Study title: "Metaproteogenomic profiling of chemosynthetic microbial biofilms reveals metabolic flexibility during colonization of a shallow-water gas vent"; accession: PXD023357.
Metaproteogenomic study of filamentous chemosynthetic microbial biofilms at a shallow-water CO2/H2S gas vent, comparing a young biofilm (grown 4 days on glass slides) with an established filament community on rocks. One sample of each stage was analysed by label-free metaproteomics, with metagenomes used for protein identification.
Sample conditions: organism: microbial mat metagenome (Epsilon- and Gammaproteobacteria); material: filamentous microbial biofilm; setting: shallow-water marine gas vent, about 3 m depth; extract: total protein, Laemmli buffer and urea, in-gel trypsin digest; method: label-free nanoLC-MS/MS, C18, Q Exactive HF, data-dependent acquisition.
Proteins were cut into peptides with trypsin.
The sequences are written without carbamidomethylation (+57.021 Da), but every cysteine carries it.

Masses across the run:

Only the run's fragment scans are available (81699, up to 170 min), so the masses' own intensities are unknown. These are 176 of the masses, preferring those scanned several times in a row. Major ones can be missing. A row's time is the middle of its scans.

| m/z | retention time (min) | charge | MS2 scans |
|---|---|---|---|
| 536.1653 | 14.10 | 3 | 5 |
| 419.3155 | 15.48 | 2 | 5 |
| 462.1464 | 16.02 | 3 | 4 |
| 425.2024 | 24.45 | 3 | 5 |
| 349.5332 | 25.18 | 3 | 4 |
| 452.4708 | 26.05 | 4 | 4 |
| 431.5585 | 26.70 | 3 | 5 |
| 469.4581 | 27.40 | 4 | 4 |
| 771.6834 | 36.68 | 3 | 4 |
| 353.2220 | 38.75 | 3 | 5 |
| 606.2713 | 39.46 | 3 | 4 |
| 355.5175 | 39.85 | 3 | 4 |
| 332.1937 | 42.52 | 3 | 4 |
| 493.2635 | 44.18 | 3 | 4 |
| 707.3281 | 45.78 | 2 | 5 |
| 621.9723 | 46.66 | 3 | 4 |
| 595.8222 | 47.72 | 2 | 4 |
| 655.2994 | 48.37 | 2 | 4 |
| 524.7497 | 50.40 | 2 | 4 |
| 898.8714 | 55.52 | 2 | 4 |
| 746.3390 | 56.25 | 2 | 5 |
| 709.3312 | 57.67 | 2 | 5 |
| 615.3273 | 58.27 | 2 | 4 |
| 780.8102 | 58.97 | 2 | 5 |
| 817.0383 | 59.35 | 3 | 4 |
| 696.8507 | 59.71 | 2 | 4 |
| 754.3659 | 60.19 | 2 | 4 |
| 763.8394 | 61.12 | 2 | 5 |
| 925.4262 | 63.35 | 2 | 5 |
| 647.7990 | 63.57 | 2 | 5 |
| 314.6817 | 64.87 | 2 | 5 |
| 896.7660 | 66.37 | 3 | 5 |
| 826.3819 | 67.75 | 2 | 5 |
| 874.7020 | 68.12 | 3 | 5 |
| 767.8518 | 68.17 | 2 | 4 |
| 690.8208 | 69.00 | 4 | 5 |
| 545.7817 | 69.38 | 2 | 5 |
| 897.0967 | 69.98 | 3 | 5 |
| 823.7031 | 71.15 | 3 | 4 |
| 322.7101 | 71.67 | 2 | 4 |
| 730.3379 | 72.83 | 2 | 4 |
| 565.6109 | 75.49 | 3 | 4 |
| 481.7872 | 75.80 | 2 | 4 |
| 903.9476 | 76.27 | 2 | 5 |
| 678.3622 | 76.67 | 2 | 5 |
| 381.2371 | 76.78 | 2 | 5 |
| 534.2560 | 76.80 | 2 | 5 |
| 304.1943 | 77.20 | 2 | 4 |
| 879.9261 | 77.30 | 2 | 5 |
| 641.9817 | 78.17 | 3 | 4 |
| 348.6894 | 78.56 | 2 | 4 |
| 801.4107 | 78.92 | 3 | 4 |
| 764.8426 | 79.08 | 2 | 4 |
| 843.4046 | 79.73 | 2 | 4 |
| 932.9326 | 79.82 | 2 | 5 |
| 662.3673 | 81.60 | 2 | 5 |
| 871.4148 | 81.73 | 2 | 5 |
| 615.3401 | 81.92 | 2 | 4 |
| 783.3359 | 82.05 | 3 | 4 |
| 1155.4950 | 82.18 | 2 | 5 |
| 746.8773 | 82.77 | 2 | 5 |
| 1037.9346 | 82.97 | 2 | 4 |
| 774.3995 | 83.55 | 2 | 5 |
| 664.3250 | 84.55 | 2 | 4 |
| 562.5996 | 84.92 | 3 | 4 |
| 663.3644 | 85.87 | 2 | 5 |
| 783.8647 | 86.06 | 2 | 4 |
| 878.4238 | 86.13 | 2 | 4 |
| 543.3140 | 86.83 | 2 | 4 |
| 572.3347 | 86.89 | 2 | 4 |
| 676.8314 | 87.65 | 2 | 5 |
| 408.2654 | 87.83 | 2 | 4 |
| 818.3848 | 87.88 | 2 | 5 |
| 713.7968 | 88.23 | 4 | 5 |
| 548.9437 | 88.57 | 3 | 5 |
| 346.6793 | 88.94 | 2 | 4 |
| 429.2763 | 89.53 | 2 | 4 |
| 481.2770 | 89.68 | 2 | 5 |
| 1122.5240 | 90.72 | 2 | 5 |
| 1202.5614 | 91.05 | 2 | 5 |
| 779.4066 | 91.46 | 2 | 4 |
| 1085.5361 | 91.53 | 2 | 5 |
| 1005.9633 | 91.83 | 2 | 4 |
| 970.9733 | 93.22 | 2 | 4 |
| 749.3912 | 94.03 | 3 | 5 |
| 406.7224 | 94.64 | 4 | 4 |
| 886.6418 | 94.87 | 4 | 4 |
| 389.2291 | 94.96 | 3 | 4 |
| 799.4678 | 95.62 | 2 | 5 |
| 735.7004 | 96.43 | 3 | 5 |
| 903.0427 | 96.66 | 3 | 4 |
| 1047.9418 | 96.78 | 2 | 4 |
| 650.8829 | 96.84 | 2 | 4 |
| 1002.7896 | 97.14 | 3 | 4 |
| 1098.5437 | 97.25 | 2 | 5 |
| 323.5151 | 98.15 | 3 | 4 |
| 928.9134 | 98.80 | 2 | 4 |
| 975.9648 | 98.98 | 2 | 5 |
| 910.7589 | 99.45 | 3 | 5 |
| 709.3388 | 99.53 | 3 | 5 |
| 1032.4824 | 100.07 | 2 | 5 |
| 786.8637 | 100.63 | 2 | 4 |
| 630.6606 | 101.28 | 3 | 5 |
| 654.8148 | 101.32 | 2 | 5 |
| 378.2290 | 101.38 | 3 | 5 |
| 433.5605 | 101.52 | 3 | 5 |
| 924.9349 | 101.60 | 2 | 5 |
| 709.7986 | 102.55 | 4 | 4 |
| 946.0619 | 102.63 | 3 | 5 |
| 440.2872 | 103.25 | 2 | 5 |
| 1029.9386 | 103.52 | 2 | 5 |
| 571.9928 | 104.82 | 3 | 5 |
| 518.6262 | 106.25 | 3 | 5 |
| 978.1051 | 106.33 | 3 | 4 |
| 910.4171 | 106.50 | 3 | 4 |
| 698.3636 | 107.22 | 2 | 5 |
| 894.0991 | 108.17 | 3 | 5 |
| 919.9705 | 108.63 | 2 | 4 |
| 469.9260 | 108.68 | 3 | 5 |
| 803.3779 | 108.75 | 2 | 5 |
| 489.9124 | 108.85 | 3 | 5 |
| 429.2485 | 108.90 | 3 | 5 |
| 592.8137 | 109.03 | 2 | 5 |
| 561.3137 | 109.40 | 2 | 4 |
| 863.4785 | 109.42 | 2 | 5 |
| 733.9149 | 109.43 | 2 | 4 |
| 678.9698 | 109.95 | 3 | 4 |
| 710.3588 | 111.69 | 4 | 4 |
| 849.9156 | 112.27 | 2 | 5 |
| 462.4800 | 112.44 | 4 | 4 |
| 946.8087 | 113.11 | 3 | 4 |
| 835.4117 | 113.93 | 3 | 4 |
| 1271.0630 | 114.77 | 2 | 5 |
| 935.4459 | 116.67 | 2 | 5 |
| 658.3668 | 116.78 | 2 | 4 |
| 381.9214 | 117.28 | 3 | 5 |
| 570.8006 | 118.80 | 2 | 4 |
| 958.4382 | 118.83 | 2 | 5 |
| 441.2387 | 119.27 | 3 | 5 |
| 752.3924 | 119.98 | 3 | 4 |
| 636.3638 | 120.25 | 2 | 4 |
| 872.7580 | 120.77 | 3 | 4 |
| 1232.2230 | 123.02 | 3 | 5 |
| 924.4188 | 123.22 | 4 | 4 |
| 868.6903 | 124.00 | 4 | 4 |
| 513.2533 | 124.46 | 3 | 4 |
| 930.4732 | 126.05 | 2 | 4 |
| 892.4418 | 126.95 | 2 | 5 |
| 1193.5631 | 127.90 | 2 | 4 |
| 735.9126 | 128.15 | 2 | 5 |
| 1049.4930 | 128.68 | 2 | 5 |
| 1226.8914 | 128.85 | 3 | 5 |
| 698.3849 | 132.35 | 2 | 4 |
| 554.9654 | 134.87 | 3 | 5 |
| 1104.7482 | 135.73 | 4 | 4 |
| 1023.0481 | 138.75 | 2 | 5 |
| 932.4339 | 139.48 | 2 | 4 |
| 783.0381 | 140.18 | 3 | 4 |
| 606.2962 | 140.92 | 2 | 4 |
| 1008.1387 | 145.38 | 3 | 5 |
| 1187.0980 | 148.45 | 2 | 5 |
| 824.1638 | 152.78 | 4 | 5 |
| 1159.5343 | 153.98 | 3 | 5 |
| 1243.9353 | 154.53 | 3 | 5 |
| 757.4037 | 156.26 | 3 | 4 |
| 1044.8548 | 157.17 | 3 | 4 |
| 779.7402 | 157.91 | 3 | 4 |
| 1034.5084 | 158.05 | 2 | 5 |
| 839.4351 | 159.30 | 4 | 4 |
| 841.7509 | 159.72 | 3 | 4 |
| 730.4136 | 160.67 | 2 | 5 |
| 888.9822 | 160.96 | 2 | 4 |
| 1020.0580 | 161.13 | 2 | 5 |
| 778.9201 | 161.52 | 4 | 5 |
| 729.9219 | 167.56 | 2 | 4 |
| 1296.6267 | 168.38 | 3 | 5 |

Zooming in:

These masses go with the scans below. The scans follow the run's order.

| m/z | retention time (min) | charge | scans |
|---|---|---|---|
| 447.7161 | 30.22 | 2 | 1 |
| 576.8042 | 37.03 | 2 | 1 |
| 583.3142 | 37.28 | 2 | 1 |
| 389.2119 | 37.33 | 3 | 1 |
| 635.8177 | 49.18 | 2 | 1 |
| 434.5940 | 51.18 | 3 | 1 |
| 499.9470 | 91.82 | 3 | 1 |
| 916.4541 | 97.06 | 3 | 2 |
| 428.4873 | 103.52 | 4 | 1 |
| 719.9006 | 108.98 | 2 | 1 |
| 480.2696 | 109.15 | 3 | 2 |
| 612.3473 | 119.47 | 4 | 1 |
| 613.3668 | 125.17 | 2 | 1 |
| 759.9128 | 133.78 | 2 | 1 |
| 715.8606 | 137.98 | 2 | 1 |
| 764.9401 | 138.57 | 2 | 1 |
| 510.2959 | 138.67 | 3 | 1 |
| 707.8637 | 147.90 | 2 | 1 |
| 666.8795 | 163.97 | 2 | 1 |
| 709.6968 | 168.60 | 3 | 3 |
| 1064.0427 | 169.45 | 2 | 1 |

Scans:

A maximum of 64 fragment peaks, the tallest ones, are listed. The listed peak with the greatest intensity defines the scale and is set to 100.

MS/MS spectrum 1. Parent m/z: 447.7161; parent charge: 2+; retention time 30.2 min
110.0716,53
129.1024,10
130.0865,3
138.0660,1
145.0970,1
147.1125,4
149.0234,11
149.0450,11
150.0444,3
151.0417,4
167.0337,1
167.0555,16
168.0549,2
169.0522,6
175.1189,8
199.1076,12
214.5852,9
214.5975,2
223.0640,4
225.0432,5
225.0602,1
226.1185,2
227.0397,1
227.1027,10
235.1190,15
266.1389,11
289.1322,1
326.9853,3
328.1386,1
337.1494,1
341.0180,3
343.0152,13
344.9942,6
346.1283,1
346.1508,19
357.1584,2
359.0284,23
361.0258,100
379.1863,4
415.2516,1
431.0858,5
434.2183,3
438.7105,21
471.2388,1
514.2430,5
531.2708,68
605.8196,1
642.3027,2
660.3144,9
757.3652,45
Match: HPEPGAMR
Match confidence: 99%
Matched peaks:
  110.0716 immonium H
  175.1189 y1
  199.1076 internal PE-CO
  226.1185 internal PGA
  227.1027 internal PE
  235.1190 b2
  266.1389 y5(2+)
  289.1322 y2-NH3
  346.1508 b3-H2O
  357.1584 internal PGAM
  379.1863 y7(2+)
  434.2183 y4
  438.7105 parent-H2O(2+)
  514.2430 y5-NH3
  531.2708 y5
  642.3027 y6-H2O
  660.3144 y6
  757.3652 y7

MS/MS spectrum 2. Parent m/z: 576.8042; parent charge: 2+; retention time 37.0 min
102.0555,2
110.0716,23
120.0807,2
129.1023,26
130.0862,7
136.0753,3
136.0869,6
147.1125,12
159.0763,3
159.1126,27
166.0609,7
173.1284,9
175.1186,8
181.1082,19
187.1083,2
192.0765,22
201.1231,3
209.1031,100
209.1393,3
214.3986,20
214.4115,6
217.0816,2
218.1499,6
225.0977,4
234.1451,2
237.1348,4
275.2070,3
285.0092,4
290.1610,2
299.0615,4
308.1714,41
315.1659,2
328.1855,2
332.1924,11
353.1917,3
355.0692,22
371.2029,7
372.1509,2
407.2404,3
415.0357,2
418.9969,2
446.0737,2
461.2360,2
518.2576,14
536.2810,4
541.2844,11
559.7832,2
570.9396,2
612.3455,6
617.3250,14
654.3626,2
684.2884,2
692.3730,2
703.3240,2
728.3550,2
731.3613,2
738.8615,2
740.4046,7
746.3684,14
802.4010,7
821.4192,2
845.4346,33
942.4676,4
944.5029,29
Match: AHVVEVGENAK
Match confidence: 99%
Matched peaks:
  102.0555 immonium E
  110.0716 immonium H
  129.1023 y1-H2O
  130.0862 y1-NH3
  147.1125 y1
  181.1082 a2
  201.1231 y2-NH3
  209.1031 b2
  209.1393 internal HV-CO
  218.1499 y2
  237.1348 internal HV
  290.1610 b3-H2O
  308.1714 b3
  315.1659 y3-NH3
  328.1855 internal VVE
  332.1924 y3
  372.1509 internal GENA
  407.2404 b4
  461.2360 y4
  518.2576 y5
  536.2810 b5
  541.2844 y10(2+)
  617.3250 y6
  692.3730 b7
  728.3550 y7-H2O
  746.3684 y7
  821.4192 b8
  845.4346 y8
  944.5029 y9

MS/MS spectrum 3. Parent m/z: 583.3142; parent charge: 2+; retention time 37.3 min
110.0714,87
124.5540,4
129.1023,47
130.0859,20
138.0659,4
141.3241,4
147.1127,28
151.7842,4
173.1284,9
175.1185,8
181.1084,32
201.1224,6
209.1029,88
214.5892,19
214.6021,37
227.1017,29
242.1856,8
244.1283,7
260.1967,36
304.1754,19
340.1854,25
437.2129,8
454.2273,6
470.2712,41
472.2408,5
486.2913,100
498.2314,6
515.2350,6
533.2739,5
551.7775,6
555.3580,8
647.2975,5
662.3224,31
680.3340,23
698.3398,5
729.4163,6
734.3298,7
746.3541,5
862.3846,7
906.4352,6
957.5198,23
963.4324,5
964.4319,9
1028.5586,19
Match: HALDKDPELK
Match confidence: 99%
Matched peaks:
  110.0714 immonium H
  129.1023 y1-H2O
  130.0859 y1-NH3
  147.1127 y1
  181.1084 a2
  209.1029 b2
  227.1017 internal PE
  242.1856 y2-H2O
  244.1283 internal DK
  260.1967 y2
  304.1754 b3-H2O
  340.1854 internal PEL
  437.2129 b4
  472.2408 internal LDKD
  486.2913 y4
  662.3224 b6-H2O
  680.3340 b6
  729.4163 y6
  906.4352 b8
  957.5198 y8
  1028.5586 y9

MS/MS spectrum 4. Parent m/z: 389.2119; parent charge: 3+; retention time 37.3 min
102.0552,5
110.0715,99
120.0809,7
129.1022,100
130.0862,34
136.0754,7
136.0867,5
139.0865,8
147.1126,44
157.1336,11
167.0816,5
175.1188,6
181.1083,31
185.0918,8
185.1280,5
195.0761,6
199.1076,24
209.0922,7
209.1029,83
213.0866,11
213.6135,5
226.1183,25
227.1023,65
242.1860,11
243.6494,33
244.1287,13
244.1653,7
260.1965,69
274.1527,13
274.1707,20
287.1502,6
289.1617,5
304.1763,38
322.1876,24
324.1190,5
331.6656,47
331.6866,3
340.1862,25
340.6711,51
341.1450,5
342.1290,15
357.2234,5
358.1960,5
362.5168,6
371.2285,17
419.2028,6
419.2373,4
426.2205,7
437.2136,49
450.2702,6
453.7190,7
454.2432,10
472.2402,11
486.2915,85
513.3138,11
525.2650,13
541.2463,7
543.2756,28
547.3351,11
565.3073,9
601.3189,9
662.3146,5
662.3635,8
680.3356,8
Same neutral mass as scan 3, at another charge and at about the same time. Recurring here: that scan's b2, b4, b6, y1, y2 and y4.
Match: HALDKDPELK
Match confidence: 99%
Matched peaks:
  102.0552 immonium E
  110.0715 immonium H
  129.1022 y1-H2O
  130.0862 y1-NH3
  147.1126 y1
  157.1336 internal AL-CO
  181.1083 a2
  185.0918 internal DP-CO
  185.1280 internal AL
  199.1076 internal PE-CO
  209.0922 internal PE-H2O
  209.1029 b2
  213.0866 internal DP
  227.1023 internal PE
  242.1860 y2-H2O
  243.6494 y4(2+)
  244.1287 internal DK
  260.1965 y2
  274.1527 b5-H2O(2+)
  304.1763 b3-H2O
  322.1876 b3
  324.1190 internal DPE-H2O
  331.6656 b6-H2O(2+)
  340.1862 internal PEL
  340.6711 b6(2+)
  342.1290 internal DPE
  371.2285 y3-H2O
  419.2028 b4-H2O
  437.2136 b4
  453.7190 b8(2+)
  472.2402 internal LDKD
  486.2915 y4
  565.3073 b5
  601.3189 y5
  680.3356 b6

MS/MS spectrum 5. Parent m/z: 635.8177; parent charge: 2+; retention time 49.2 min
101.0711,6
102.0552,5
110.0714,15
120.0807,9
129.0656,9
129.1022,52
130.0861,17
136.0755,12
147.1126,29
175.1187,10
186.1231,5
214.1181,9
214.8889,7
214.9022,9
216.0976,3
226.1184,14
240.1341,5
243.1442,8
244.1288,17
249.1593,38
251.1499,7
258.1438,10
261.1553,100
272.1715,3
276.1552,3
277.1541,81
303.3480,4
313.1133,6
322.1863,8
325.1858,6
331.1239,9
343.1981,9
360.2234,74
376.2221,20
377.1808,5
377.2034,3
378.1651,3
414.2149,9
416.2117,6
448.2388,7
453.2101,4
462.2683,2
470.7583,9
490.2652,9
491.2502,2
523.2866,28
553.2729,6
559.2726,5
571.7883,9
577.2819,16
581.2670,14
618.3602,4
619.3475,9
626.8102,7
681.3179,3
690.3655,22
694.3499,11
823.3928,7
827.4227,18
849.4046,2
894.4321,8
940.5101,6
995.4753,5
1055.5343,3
Match: GASDLHIEATEK
Match confidence: 99%
Matched peaks:
  101.0711 a2
  102.0552 immonium E
  110.0714 immonium H
  129.0656 b2
  129.1022 y1-H2O
  130.0861 y1-NH3
  147.1126 y1
  216.0976 b3
  258.1438 y2-H2O
  276.1552 y2
  313.1133 b4-H2O
  331.1239 b4
  377.2034 y3
  414.2149 y7(2+)
  448.2388 y4
  453.2101 internal SDLH
  470.7583 y8(2+)
  553.2729 a6
  559.2726 y5-H2O
  571.7883 y10(2+)
  577.2819 y5
  581.2670 b6
  626.8102 parent-H2O(2+)
  690.3655 y6
  694.3499 b7
  823.3928 b8
  827.4227 y7
  894.4321 b9
  940.5101 y8
  995.4753 b10
  1055.5343 y9

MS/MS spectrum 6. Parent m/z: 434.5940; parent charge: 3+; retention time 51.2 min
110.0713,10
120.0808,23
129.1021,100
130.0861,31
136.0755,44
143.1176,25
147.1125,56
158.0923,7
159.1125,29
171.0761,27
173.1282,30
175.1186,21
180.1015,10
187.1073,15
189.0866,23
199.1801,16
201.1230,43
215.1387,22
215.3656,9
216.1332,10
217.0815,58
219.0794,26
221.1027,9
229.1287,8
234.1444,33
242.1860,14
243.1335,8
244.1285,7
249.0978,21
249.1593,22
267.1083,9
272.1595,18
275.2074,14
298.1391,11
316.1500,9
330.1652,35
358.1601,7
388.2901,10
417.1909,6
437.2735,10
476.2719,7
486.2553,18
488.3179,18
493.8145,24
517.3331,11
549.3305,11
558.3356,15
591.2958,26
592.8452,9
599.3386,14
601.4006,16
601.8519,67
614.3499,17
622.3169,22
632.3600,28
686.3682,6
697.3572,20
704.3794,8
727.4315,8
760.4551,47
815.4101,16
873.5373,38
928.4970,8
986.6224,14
Match: VSEIIKDEIKK
Match confidence: 99%
Matched peaks:
  129.1021 y1-H2O
  130.0861 y1-NH3
  147.1125 y1
  159.1125 a2
  187.1073 b2
  275.2074 y2
  298.1391 b3-H2O
  316.1500 b3
  330.1652 internal SEI
  358.1601 internal DEI
  388.2901 y3
  437.2735 y7(2+)
  486.2553 internal IKDE
  493.8145 y8(2+)
  517.3331 y4
  549.3305 y9-H2O(2+)
  558.3356 y9(2+)
  592.8452 y10-H2O(2+)
  601.8519 y10(2+)
  614.3499 y5-H2O
  632.3600 y5
  760.4551 y6
  873.5373 y7
  986.6224 y8

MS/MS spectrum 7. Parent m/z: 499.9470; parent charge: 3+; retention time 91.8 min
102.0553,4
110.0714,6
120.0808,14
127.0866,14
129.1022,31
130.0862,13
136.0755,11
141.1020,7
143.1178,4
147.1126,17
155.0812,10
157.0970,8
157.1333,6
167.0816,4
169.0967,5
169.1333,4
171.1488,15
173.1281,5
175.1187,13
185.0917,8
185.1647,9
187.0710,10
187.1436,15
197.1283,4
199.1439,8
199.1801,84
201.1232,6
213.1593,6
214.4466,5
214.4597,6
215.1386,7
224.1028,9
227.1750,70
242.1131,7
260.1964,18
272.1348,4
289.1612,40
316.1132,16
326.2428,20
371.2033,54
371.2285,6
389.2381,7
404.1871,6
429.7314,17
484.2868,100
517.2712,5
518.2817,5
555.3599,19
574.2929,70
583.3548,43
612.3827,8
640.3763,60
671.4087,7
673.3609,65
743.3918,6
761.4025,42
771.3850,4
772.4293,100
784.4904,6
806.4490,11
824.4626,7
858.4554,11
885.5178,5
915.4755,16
Match: RVDLVGPSVGEELK
Match confidence: 99%
Matched peaks:
  102.0553 immonium E
  120.0808 b2-NH3(2+)
  129.1022 y1-H2O
  130.0862 y1-NH3
  147.1126 y1
  224.1028 internal GPS-H2O
  242.1131 internal GPS
  260.1964 y2
  316.1132 internal GEE
  371.2033 b3
  371.2285 y3-H2O
  389.2381 y3
  429.7314 y8(2+)
  484.2868 b4
  518.2817 y4
  555.3599 a5
  583.3548 b5
  612.3827 a6
  640.3763 b6
  743.3918 y7-H2O
  761.4025 y7
  806.4490 b8-H2O
  824.4626 b8
  858.4554 y8
  915.4755 y9

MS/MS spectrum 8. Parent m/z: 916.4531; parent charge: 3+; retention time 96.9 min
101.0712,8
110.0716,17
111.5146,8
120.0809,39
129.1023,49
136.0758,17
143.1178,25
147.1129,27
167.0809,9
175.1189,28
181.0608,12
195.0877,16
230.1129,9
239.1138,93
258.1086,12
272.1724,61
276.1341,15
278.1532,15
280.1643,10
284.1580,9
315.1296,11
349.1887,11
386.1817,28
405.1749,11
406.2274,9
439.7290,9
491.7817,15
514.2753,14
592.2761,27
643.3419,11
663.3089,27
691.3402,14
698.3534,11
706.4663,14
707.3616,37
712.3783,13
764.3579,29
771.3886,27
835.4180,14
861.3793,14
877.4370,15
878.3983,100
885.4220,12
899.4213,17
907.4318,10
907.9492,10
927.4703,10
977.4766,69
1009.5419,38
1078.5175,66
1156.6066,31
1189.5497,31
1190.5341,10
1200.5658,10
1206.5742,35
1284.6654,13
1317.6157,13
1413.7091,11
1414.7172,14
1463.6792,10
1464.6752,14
Match: THFKPTPSIFQEQNTINTANEAMK
Match confidence: 99%
Matched peaks:
  101.0712 immonium Q
  110.0716 immonium H
  120.0809 immonium F
  129.1023 y1-H2O
  147.1129 y1
  230.1129 internal QE-CO
  239.1138 b2
  258.1086 internal QE
  276.1341 internal FQ
  278.1532 y2
  315.1296 internal ANE
  349.1887 y3
  386.1817 b3
  405.1749 internal FQE
  439.7290 b8-H2O(2+)
  514.2753 b4
  592.2761 y5
  643.3419 internal PTPSIF
  663.3089 y6
  698.3534 b12-H2O(2+)
  707.3616 b12(2+)
  712.3783 b6
  764.3579 y7
  771.3886 b13(2+)
  861.3793 y8-NH3
  878.3983 y8
  1009.5419 b9
  1156.6066 b10
  1189.5497 y11-NH3
  1206.5742 y11
  1284.6654 b11
  1317.6157 y12-NH3
  1413.7091 b12
  1414.7172 b12 13C
  1463.6792 y13
  1464.6752 y13 13C

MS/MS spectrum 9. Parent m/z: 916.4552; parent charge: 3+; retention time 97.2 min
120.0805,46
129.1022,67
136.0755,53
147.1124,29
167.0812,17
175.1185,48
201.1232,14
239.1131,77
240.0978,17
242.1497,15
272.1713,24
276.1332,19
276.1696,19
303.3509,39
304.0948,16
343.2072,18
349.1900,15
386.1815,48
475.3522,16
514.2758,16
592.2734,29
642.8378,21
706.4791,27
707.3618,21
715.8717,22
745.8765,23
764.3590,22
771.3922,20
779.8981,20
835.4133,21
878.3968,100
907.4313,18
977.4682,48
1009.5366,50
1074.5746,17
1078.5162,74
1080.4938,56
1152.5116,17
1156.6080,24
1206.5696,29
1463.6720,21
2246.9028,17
The same precursor as scan 8 and at about the same time. The peaks in common include scan 8's b13(2+), y1, y3, y5, y7, y8, y11 and y13.
Match: THFKPTPSIFQEQNTINTANEAMK
Match confidence: 99%
Matched peaks:
  120.0805 immonium F
  129.1022 y1-H2O
  147.1124 y1
  201.1232 internal SI
  239.1131 b2
  276.1332 internal FQ
  276.1696 internal FK
  349.1900 y3
  386.1815 b3
  514.2758 b4
  592.2734 y5
  642.8378 b11(2+)
  707.3618 b12(2+)
  764.3590 y7
  771.3922 b13(2+)
  878.3968 y8
  1009.5366 b9
  1156.6080 b10
  1206.5696 y11
  1463.6720 y13

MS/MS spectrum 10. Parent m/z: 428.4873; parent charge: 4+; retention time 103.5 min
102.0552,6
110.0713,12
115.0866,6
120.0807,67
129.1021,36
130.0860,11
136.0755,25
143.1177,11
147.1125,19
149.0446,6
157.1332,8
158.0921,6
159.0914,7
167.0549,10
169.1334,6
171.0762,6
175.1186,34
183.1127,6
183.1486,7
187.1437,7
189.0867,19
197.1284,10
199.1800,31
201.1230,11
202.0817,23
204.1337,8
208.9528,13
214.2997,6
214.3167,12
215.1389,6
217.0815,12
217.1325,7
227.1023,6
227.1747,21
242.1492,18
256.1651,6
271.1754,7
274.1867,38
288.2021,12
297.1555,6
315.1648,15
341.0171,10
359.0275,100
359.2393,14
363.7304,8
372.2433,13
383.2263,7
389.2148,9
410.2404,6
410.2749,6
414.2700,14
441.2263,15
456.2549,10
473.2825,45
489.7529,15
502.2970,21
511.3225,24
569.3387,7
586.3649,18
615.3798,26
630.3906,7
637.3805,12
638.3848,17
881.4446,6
Match: SKGHTLQEPFLNALR
Match confidence: 98%
Matched peaks:
  102.0552 immonium E
  110.0713 immonium H
  120.0807 immonium F
  158.0921 y1-NH3
  175.1186 y1
  271.1754 y2-NH3
  288.2021 y2
  359.2393 y3
  441.2263 b8(2+)
  456.2549 y4-NH3
  473.2825 y4
  489.7529 b9(2+)
  569.3387 y5-NH3
  586.3649 y5
  881.4446 b8

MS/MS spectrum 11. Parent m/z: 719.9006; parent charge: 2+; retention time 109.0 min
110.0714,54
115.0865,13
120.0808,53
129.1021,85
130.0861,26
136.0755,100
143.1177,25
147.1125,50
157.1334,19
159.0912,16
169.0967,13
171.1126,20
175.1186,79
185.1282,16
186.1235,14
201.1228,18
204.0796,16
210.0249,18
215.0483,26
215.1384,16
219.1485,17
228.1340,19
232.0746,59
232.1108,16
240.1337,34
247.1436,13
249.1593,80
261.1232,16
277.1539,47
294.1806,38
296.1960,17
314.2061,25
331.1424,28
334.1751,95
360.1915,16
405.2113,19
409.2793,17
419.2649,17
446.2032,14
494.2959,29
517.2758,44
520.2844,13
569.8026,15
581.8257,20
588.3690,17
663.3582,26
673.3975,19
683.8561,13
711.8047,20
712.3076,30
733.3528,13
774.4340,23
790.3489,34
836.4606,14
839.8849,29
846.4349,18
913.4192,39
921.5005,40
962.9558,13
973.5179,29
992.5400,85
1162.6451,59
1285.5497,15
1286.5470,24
Match: IYGIAFADKEALK
Match confidence: 99%
Matched peaks:
  120.0808 immonium F
  129.1021 y1-H2O
  130.0861 y1-NH3
  136.0755 immonium Y
  147.1125 y1
  249.1593 a2
  277.1539 b2
  314.2061 y3-NH3
  334.1751 b3
  405.2113 internal YGIA
  581.8257 y11(2+)
  588.3690 y5
  663.3582 y12(2+)
  774.4340 y7
  921.5005 y8
  992.5400 y9
  1162.6451 y11

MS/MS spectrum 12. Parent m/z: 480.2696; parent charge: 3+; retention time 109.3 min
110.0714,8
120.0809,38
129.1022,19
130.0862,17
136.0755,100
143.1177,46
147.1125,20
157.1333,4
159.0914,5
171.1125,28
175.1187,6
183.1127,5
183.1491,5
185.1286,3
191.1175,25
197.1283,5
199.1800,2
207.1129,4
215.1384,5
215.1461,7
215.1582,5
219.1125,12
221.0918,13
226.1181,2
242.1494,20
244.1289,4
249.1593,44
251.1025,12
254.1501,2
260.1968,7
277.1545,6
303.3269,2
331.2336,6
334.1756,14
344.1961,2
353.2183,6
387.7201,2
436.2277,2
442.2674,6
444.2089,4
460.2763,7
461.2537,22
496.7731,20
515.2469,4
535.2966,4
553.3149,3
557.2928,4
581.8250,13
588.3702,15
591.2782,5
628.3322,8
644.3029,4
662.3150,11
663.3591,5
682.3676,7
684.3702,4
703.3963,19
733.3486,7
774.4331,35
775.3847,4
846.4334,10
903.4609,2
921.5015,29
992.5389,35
The same neutral mass as scan 11, at another charge and at about the same time. Recurring here: scan 11's b3, y1, y5, y7, y8, y9, y11(2+) and y12(2+).
Match: IYGIAFADKEALK
Match confidence: 99%
Matched peaks:
  120.0809 immonium F
  129.1022 y1-H2O
  130.0862 y1-NH3
  136.0755 immonium Y
  143.1177 internal GI-CO
  147.1125 y1
  157.1333 internal IA-CO
  171.1125 internal GI
  185.1286 internal IA
  191.1175 internal AF-CO
  219.1125 internal AF
  221.0918 internal YG
  242.1494 internal GIA
  244.1289 internal DK
  249.1593 a2
  260.1968 y2
  277.1545 b2
  331.2336 y3
  334.1756 b3
  387.7201 y7(2+)
  442.2674 y4-H2O
  444.2089 internal ADKE
  460.2763 y4
  461.2537 y8(2+)
  496.7731 y9(2+)
  553.3149 y10(2+)
  581.8250 y11(2+)
  588.3702 y5
  663.3591 y12(2+)
  703.3963 y6
  774.4331 y7
  921.5015 y8
  992.5389 y9

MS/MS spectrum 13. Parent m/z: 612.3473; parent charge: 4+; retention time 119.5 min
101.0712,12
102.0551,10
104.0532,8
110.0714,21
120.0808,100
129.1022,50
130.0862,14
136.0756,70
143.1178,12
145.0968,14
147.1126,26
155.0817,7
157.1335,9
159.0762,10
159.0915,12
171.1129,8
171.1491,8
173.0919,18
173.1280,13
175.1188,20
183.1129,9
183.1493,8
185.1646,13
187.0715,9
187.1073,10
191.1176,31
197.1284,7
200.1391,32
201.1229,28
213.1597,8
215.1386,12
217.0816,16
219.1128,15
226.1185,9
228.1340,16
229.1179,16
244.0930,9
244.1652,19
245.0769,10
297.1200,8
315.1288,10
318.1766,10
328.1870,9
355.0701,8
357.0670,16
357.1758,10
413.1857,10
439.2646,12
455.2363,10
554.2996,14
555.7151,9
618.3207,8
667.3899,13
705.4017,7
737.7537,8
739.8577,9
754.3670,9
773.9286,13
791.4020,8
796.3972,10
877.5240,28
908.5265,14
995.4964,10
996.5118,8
Match: FAQDIVLLHTVGM[Oxidation]KPIIVHGGGK
Match confidence: 90%
Matched peaks:
  101.0712 immonium Q
  104.0532 immonium M
  110.0714 immonium H
  120.0808 immonium F
  129.1022 y1-H2O
  130.0862 y1-NH3
  147.1126 y1
  187.1073 y2-NH3
  191.1176 a2
  219.1128 b2
  315.1288 internal AQD
  318.1766 y4
  328.1870 internal DIV
  357.1758 internal QDI
  439.2646 y9(2+)
  455.2363 y5
  554.2996 y6
  667.3899 y7
  705.4017 y14(2+)
  773.9286 y15(2+)
  877.5240 y9

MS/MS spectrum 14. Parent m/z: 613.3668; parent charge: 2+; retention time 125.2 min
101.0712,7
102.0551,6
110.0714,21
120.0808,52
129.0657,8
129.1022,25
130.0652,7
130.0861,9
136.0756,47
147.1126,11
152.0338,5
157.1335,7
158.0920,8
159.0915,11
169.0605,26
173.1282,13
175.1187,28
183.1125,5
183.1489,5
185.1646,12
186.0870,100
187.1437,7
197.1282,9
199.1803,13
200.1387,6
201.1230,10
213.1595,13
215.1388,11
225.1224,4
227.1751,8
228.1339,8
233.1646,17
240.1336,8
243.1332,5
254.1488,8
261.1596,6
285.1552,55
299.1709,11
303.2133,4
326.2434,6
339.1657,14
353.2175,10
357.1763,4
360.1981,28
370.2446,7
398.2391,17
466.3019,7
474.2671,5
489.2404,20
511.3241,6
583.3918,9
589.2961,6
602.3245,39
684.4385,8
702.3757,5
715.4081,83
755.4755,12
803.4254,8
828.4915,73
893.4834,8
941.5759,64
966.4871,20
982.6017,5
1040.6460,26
Match: GQVLILLEGQR
Match confidence: 99%
Matched peaks:
  101.0712 immonium Q
  102.0551 immonium E
  158.0920 a2
  169.0605 b2-NH3
  175.1187 y1
  185.1646 internal VL-CO
  186.0870 b2
  199.1803 internal LI-CO
  200.1387 internal QV-CO
  213.1595 internal VL
  215.1388 internal LE-CO
  225.1224 internal LE-H2O
  227.1751 internal LI
  228.1339 internal QV
  243.1332 internal LE
  285.1552 b3
  326.2434 internal VLI
  360.1981 y3
  370.2446 a4
  398.2391 b4
  489.2404 y4
  511.3241 b5
  602.3245 y5
  715.4081 y6
  828.4915 y7
  941.5759 y8
  1040.6460 y9

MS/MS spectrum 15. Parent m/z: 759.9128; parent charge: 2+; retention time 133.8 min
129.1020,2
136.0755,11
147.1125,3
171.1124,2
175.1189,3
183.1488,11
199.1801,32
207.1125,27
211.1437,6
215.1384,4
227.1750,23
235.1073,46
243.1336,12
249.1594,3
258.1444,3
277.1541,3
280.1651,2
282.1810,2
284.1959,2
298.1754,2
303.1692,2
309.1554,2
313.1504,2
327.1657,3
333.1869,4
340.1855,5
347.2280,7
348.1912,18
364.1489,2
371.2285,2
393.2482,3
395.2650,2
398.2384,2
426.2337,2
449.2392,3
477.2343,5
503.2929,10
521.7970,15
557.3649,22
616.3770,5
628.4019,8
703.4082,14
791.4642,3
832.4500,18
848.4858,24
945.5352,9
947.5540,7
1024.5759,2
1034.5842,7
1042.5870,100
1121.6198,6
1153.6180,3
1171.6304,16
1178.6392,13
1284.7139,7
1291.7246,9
Match: AYLEPIESLGLSAR
Match confidence: 99%
Matched peaks:
  136.0755 immonium Y
  171.1124 internal LG
  175.1189 y1
  183.1488 internal PI-CO
  207.1125 a2
  211.1437 internal PI
  215.1384 internal LE-CO
  235.1073 b2
  243.1336 internal LE
  249.1594 internal YL-CO
  258.1444 internal SLG
  277.1541 internal YL
  284.1959 internal LGL
  333.1869 y3
  340.1855 internal LEP
  348.1912 b3
  371.2285 internal SLGL
  449.2392 a4
  477.2343 b4
  503.2929 y5
  521.7970 y10(2+)
  616.3770 y6
  703.4082 y7
  832.4500 y8
  945.5352 y9
  1024.5759 y10-H2O
  1042.5870 y10
  1153.6180 y11-H2O
  1171.6304 y11
  1284.7139 y12
Apparently also in the isolation window: LILGSSVGYAPISIK, 2+, precursor 759.45. Ions: y1 147.1125, b2 227.1750, y3 347.2280, y5 557.3649, y6 628.4019, y7 791.4642, y8 848.4858, y9 947.5540, y10 1034.5842, y11 1121.6198, y12 1178.6392, y13 1291.7246

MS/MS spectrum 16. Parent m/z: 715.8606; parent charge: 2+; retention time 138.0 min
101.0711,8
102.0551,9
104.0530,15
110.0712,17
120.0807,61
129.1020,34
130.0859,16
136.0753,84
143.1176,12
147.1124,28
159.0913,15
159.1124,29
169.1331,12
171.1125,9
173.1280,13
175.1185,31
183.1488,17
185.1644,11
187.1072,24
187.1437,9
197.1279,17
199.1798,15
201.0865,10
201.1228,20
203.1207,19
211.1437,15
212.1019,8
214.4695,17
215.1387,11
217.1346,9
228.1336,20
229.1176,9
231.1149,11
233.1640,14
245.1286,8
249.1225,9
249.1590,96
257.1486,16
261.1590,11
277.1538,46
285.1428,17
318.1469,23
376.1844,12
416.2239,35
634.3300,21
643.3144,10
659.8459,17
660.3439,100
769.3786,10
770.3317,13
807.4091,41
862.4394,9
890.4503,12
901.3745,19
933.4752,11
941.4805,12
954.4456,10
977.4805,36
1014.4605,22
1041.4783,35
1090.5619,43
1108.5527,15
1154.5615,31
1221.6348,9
Match: YILSM[Oxidation]FPFPSGR
Match confidence: 99%
Matched peaks:
  104.0530 immonium M
  120.0807 immonium F
  136.0753 immonium Y
  173.1280 internal LS-CO
  175.1185 y1
  201.1228 internal LS
  217.1346 internal FP-CO
  245.1286 internal FP
  249.1590 a2
  277.1538 b2
  416.2239 y4
  634.3300 y11(2+)
  643.3144 y6-NH3
  660.3439 y6
  807.4091 y7
  890.4503 y8-CH4SO
  954.4456 y8
  977.4805 y9-CH4SO
  1041.4783 y9
  1090.5619 y10-CH4SO
  1154.5615 y10

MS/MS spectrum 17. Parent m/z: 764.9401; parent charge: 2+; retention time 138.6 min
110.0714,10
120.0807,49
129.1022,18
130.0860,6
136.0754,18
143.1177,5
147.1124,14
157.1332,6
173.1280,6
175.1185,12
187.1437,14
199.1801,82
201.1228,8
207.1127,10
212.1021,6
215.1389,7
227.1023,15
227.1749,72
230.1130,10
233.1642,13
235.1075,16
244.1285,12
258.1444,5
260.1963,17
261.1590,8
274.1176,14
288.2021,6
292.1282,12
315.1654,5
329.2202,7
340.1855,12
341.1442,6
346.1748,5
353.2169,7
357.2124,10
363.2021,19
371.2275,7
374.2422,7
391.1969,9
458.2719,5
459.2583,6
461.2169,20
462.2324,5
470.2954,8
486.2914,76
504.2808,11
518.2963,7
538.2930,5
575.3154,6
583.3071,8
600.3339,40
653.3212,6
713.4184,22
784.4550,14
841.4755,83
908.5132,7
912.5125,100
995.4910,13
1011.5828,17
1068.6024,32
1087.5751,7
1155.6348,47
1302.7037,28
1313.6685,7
Match: LLFSGVAGAINPELK
Match confidence: 99%
Matched peaks:
  120.0807 immonium F
  129.1022 y1-H2O
  130.0860 y1-NH3
  147.1124 y1
  199.1801 a2
  207.1127 internal FS-CO
  212.1021 internal NP
  227.1023 internal PE
  227.1749 b2
  233.1642 internal LF-CO
  235.1075 internal FS
  244.1285 internal SGV
  260.1963 y2
  261.1590 internal LF
  274.1176 internal FSG-H2O
  292.1282 internal FSG
  315.1654 internal SGVA
  340.1855 internal PEL
  341.1442 internal NPE
  371.2275 y3-H2O
  374.2422 b3
  391.1969 internal FSGV
  486.2914 y4
  518.2963 b5
  583.3071 y5-NH3
  600.3339 y5
  713.4184 y6
  784.4550 y7
  841.4755 y8
  912.5125 y9
  1011.5828 y10
  1068.6024 y11
  1155.6348 y12
  1302.7037 y13

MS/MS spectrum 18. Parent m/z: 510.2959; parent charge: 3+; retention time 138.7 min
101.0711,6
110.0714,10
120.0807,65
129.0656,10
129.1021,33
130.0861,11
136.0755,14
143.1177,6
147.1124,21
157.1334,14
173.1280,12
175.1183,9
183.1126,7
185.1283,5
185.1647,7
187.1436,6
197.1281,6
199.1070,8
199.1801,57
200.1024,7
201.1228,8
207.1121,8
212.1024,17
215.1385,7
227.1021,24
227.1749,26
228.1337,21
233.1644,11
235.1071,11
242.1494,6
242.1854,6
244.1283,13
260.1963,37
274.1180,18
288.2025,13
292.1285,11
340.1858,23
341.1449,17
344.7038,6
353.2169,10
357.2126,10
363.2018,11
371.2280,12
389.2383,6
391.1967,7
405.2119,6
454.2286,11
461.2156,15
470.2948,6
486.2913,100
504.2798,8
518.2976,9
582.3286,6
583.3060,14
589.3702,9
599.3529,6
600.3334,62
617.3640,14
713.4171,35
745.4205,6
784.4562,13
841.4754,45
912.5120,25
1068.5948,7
The same neutral mass as scan 17, at another charge and at about the same time. Recurring here: scan 17's y2, y4, y5, y6, y7, y8, y9 and y11.
Match: LLFSGVAGAINPELK
Match confidence: 99%
Matched peaks:
  101.0711 internal AG-CO
  120.0807 immonium F
  129.0656 internal AG
  129.1021 y1-H2O
  130.0861 y1-NH3
  147.1124 y1
  157.1334 internal AI-CO
  185.1283 internal AI
  199.1070 internal PE-CO
  199.1801 a2
  200.1024 internal AGA
  207.1121 internal FS-CO
  212.1024 internal NP
  227.1021 internal PE
  227.1749 b2
  228.1337 internal IN
  235.1071 internal FS
  242.1494 internal GAI
  242.1854 y2-H2O
  244.1283 internal SGV
  260.1963 y2
  274.1180 internal FSG-H2O
  292.1285 internal FSG
  340.1858 internal PEL
  341.1449 internal NPE
  357.2126 y6(2+)
  371.2280 y3-H2O
  389.2383 y3
  391.1967 internal FSGV
  405.2119 internal LFSG
  454.2286 internal INPE
  486.2913 y4
  518.2976 b5
  582.3286 y5-H2O
  583.3060 y5-NH3
  589.3702 a6
  599.3529 b6-H2O
  600.3334 y5
  617.3640 b6
  713.4171 y6
  745.4205 b8
  784.4562 y7
  841.4754 y8
  912.5120 y9
  1068.5948 y11

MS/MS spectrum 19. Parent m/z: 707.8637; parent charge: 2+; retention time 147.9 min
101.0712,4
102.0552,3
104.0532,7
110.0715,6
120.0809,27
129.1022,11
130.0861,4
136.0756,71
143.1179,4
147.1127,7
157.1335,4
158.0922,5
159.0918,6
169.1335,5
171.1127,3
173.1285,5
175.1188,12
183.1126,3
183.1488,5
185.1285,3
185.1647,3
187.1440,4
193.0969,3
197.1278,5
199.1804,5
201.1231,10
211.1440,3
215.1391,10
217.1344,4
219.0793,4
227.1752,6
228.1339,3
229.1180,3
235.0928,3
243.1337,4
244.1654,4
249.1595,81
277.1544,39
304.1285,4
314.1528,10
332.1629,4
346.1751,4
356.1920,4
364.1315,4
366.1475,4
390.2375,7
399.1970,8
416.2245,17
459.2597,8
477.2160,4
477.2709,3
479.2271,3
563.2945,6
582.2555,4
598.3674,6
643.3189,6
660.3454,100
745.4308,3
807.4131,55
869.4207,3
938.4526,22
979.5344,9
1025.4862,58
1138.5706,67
Compared with scan 16, this peptide measures about 15.99 Da lighter. Recurring here: that scan's b2, y1, y4, y6 and y7. Moved by the same mass: that scan's y8 to 938.4526, y9 to 1025.4862, y10 to 1138.5706.
Match: YILSMFPFPSGR
Match confidence: 99%
Matched peaks:
  104.0532 immonium M
  120.0809 immonium F
  136.0756 immonium Y
  158.0922 y1-NH3
  173.1285 internal LS-CO
  175.1188 y1
  183.1126 internal LS-H2O
  199.1804 internal IL-CO
  201.1231 internal LS
  219.0793 internal SM
  227.1752 internal IL
  249.1595 a2
  277.1544 b2
  314.1528 internal LSM-H2O
  332.1629 internal LSM
  366.1475 internal SMF
  390.2375 b3
  399.1970 y4-NH3
  416.2245 y4
  459.2597 b4-H2O
  477.2709 b4
  563.2945 y5
  643.3189 y6-NH3
  660.3454 y6
  807.4131 y7
  938.4526 y8
  1025.4862 y9
  1138.5706 y10

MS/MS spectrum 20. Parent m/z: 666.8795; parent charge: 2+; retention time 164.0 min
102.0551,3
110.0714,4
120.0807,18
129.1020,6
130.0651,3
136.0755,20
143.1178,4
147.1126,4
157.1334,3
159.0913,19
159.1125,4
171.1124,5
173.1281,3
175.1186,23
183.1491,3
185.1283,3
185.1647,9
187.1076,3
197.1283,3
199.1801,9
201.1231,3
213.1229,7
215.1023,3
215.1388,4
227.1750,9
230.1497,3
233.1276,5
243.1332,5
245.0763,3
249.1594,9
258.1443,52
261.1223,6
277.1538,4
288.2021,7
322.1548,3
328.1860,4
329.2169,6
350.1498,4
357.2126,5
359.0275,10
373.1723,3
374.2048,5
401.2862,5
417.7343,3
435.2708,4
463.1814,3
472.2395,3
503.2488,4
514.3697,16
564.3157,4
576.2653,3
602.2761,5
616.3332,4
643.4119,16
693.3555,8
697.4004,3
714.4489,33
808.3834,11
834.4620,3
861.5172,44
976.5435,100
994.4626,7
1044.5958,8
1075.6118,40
Match: SGLVDFAELLLR
Match confidence: 99%
Matched peaks:
  102.0551 immonium E
  120.0807 immonium F
  143.1178 internal GL-CO
  171.1124 internal GL
  175.1186 y1
  187.1076 internal VD-CO
  199.1801 internal LL-CO
  215.1023 internal VD
  215.1388 internal EL-CO
  227.1750 internal LL
  230.1497 a3
  243.1332 internal EL
  258.1443 b3
  288.2021 y2
  328.1860 internal LVD
  329.2169 a4
  357.2126 b4
  401.2862 y3
  463.1814 internal DFAE
  472.2395 b5
  514.3697 y4
  643.4119 y5
  714.4489 y6
  861.5172 y7
  976.5435 y8
  1075.6118 y9

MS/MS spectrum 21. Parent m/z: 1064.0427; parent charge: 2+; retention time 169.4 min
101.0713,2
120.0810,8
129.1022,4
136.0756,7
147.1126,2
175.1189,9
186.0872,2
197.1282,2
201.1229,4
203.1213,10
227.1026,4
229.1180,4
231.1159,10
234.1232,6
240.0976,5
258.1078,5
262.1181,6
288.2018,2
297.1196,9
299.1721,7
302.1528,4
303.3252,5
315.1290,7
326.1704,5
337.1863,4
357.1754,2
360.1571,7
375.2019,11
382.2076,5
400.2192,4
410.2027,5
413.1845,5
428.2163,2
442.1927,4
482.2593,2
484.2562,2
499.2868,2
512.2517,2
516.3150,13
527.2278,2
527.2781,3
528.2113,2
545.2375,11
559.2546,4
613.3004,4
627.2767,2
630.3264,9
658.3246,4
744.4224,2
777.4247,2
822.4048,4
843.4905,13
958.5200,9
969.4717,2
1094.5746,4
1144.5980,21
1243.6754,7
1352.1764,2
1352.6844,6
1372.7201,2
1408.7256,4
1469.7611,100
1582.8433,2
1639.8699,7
Match: MVEQGLPEVWDVLDEVIR
Match confidence: 99%
Matched peaks:
  101.0713 immonium Q
  175.1189 y1
  186.0872 internal QG
  201.1229 internal VE-CO
  203.1213 a2
  227.1026 internal PE
  229.1180 internal VE
  231.1159 b2
  240.0976 internal EQ-H2O
  258.1078 internal EQ
  288.2018 y2
  297.1196 internal EQG-H2O
  299.1721 internal QGL
  315.1290 internal EQG
  326.1704 internal PEV
  357.1754 internal VEQ
  360.1571 b3
  428.2163 internal EQGL
  499.2868 y4-NH3
  512.2517 internal PEVW
  516.3150 y4
  527.2278 b5-H2O
  528.2113 b5-NH3
  545.2375 b5
  627.2767 internal PEVWD
  630.3264 a6
  658.3246 b6
  744.4224 y6
  843.4905 y7
  958.5200 y8
  1144.5980 y9
  1243.6754 y10
  1372.7201 y11
  1469.7611 y12
  1582.8433 y13
  1639.8699 y14

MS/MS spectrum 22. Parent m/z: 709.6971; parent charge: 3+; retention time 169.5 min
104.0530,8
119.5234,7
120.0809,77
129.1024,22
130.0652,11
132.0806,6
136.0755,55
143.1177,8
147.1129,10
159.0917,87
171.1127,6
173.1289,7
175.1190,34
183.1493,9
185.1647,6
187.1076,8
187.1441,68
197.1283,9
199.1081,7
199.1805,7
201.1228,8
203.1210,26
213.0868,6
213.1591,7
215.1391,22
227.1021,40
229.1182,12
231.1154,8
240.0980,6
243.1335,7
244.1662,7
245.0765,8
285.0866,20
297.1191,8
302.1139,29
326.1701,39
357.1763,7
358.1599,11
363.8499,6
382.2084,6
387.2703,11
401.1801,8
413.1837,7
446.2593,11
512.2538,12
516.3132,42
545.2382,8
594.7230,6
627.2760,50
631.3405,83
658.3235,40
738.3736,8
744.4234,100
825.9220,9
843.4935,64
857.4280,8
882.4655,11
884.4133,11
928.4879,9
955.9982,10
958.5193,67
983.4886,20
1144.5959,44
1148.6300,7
Same neutral mass as scan 21, in a different charge state and at about the same time. The peaks in common include that scan's b5, b6, y1, y4, y6, y7, y8 and y9.
Match: MVEQGLPEVWDVLDEVIR
Match confidence: 99%
Matched peaks:
  104.0530 immonium M
  143.1177 internal GL-CO
  159.0917 immonium W
  171.1127 internal GL
  175.1190 y1
  185.1647 internal VL-CO
  199.1081 internal PE-CO
  201.1228 internal VE-CO
  203.1210 a2
  213.1591 internal VL
  227.1021 internal PE
  229.1182 internal VE
  231.1154 b2
  245.0765 internal DE
  302.1139 internal WD
  326.1701 internal PEV
  357.1763 internal VEQ
  358.1599 internal LDE
  387.2703 y3
  401.1801 internal VWD
  512.2538 internal PEVW
  516.3132 y4
  545.2382 b5
  627.2760 internal PEVWD
  631.3405 y5
  658.3235 b6
  744.4234 y6
  843.4935 y7
  884.4133 b8
  958.5193 y8
  983.4886 b9
  1144.5959 y9

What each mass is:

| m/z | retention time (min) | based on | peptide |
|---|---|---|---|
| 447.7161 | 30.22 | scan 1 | HPEPGAMR |
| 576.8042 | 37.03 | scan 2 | AHVVEVGENAK |
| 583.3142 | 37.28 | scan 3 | HALDKDPELK |
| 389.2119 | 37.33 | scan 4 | HALDKDPELK |
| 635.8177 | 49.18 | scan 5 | GASDLHIEATEK |
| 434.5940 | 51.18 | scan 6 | VSEIIKDEIKK |
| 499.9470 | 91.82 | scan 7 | RVDLVGPSVGEELK |
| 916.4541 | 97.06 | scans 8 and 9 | THFKPTPSIFQEQNTINTANEAMK |
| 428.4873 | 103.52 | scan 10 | SKGHTLQEPFLNALR |
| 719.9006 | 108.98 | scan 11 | IYGIAFADKEALK |
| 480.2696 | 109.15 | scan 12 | IYGIAFADKEALK |
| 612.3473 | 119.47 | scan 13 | FAQDIVLLHTVGM[Oxidation]KPIIVHGGGK |
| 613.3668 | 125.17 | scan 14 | GQVLILLEGQR |
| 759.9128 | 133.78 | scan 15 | AYLEPIESLGLSAR |
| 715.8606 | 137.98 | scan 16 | YILSM[Oxidation]FPFPSGR |
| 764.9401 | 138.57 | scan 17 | LLFSGVAGAINPELK |
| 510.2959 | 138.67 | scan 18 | LLFSGVAGAINPELK |
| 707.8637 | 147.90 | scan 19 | YILSMFPFPSGR |
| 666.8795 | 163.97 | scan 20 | SGLVDFAELLLR |
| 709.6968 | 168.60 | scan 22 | MVEQGLPEVWDVLDEVIR |
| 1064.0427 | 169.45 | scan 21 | MVEQGLPEVWDVLDEVIR |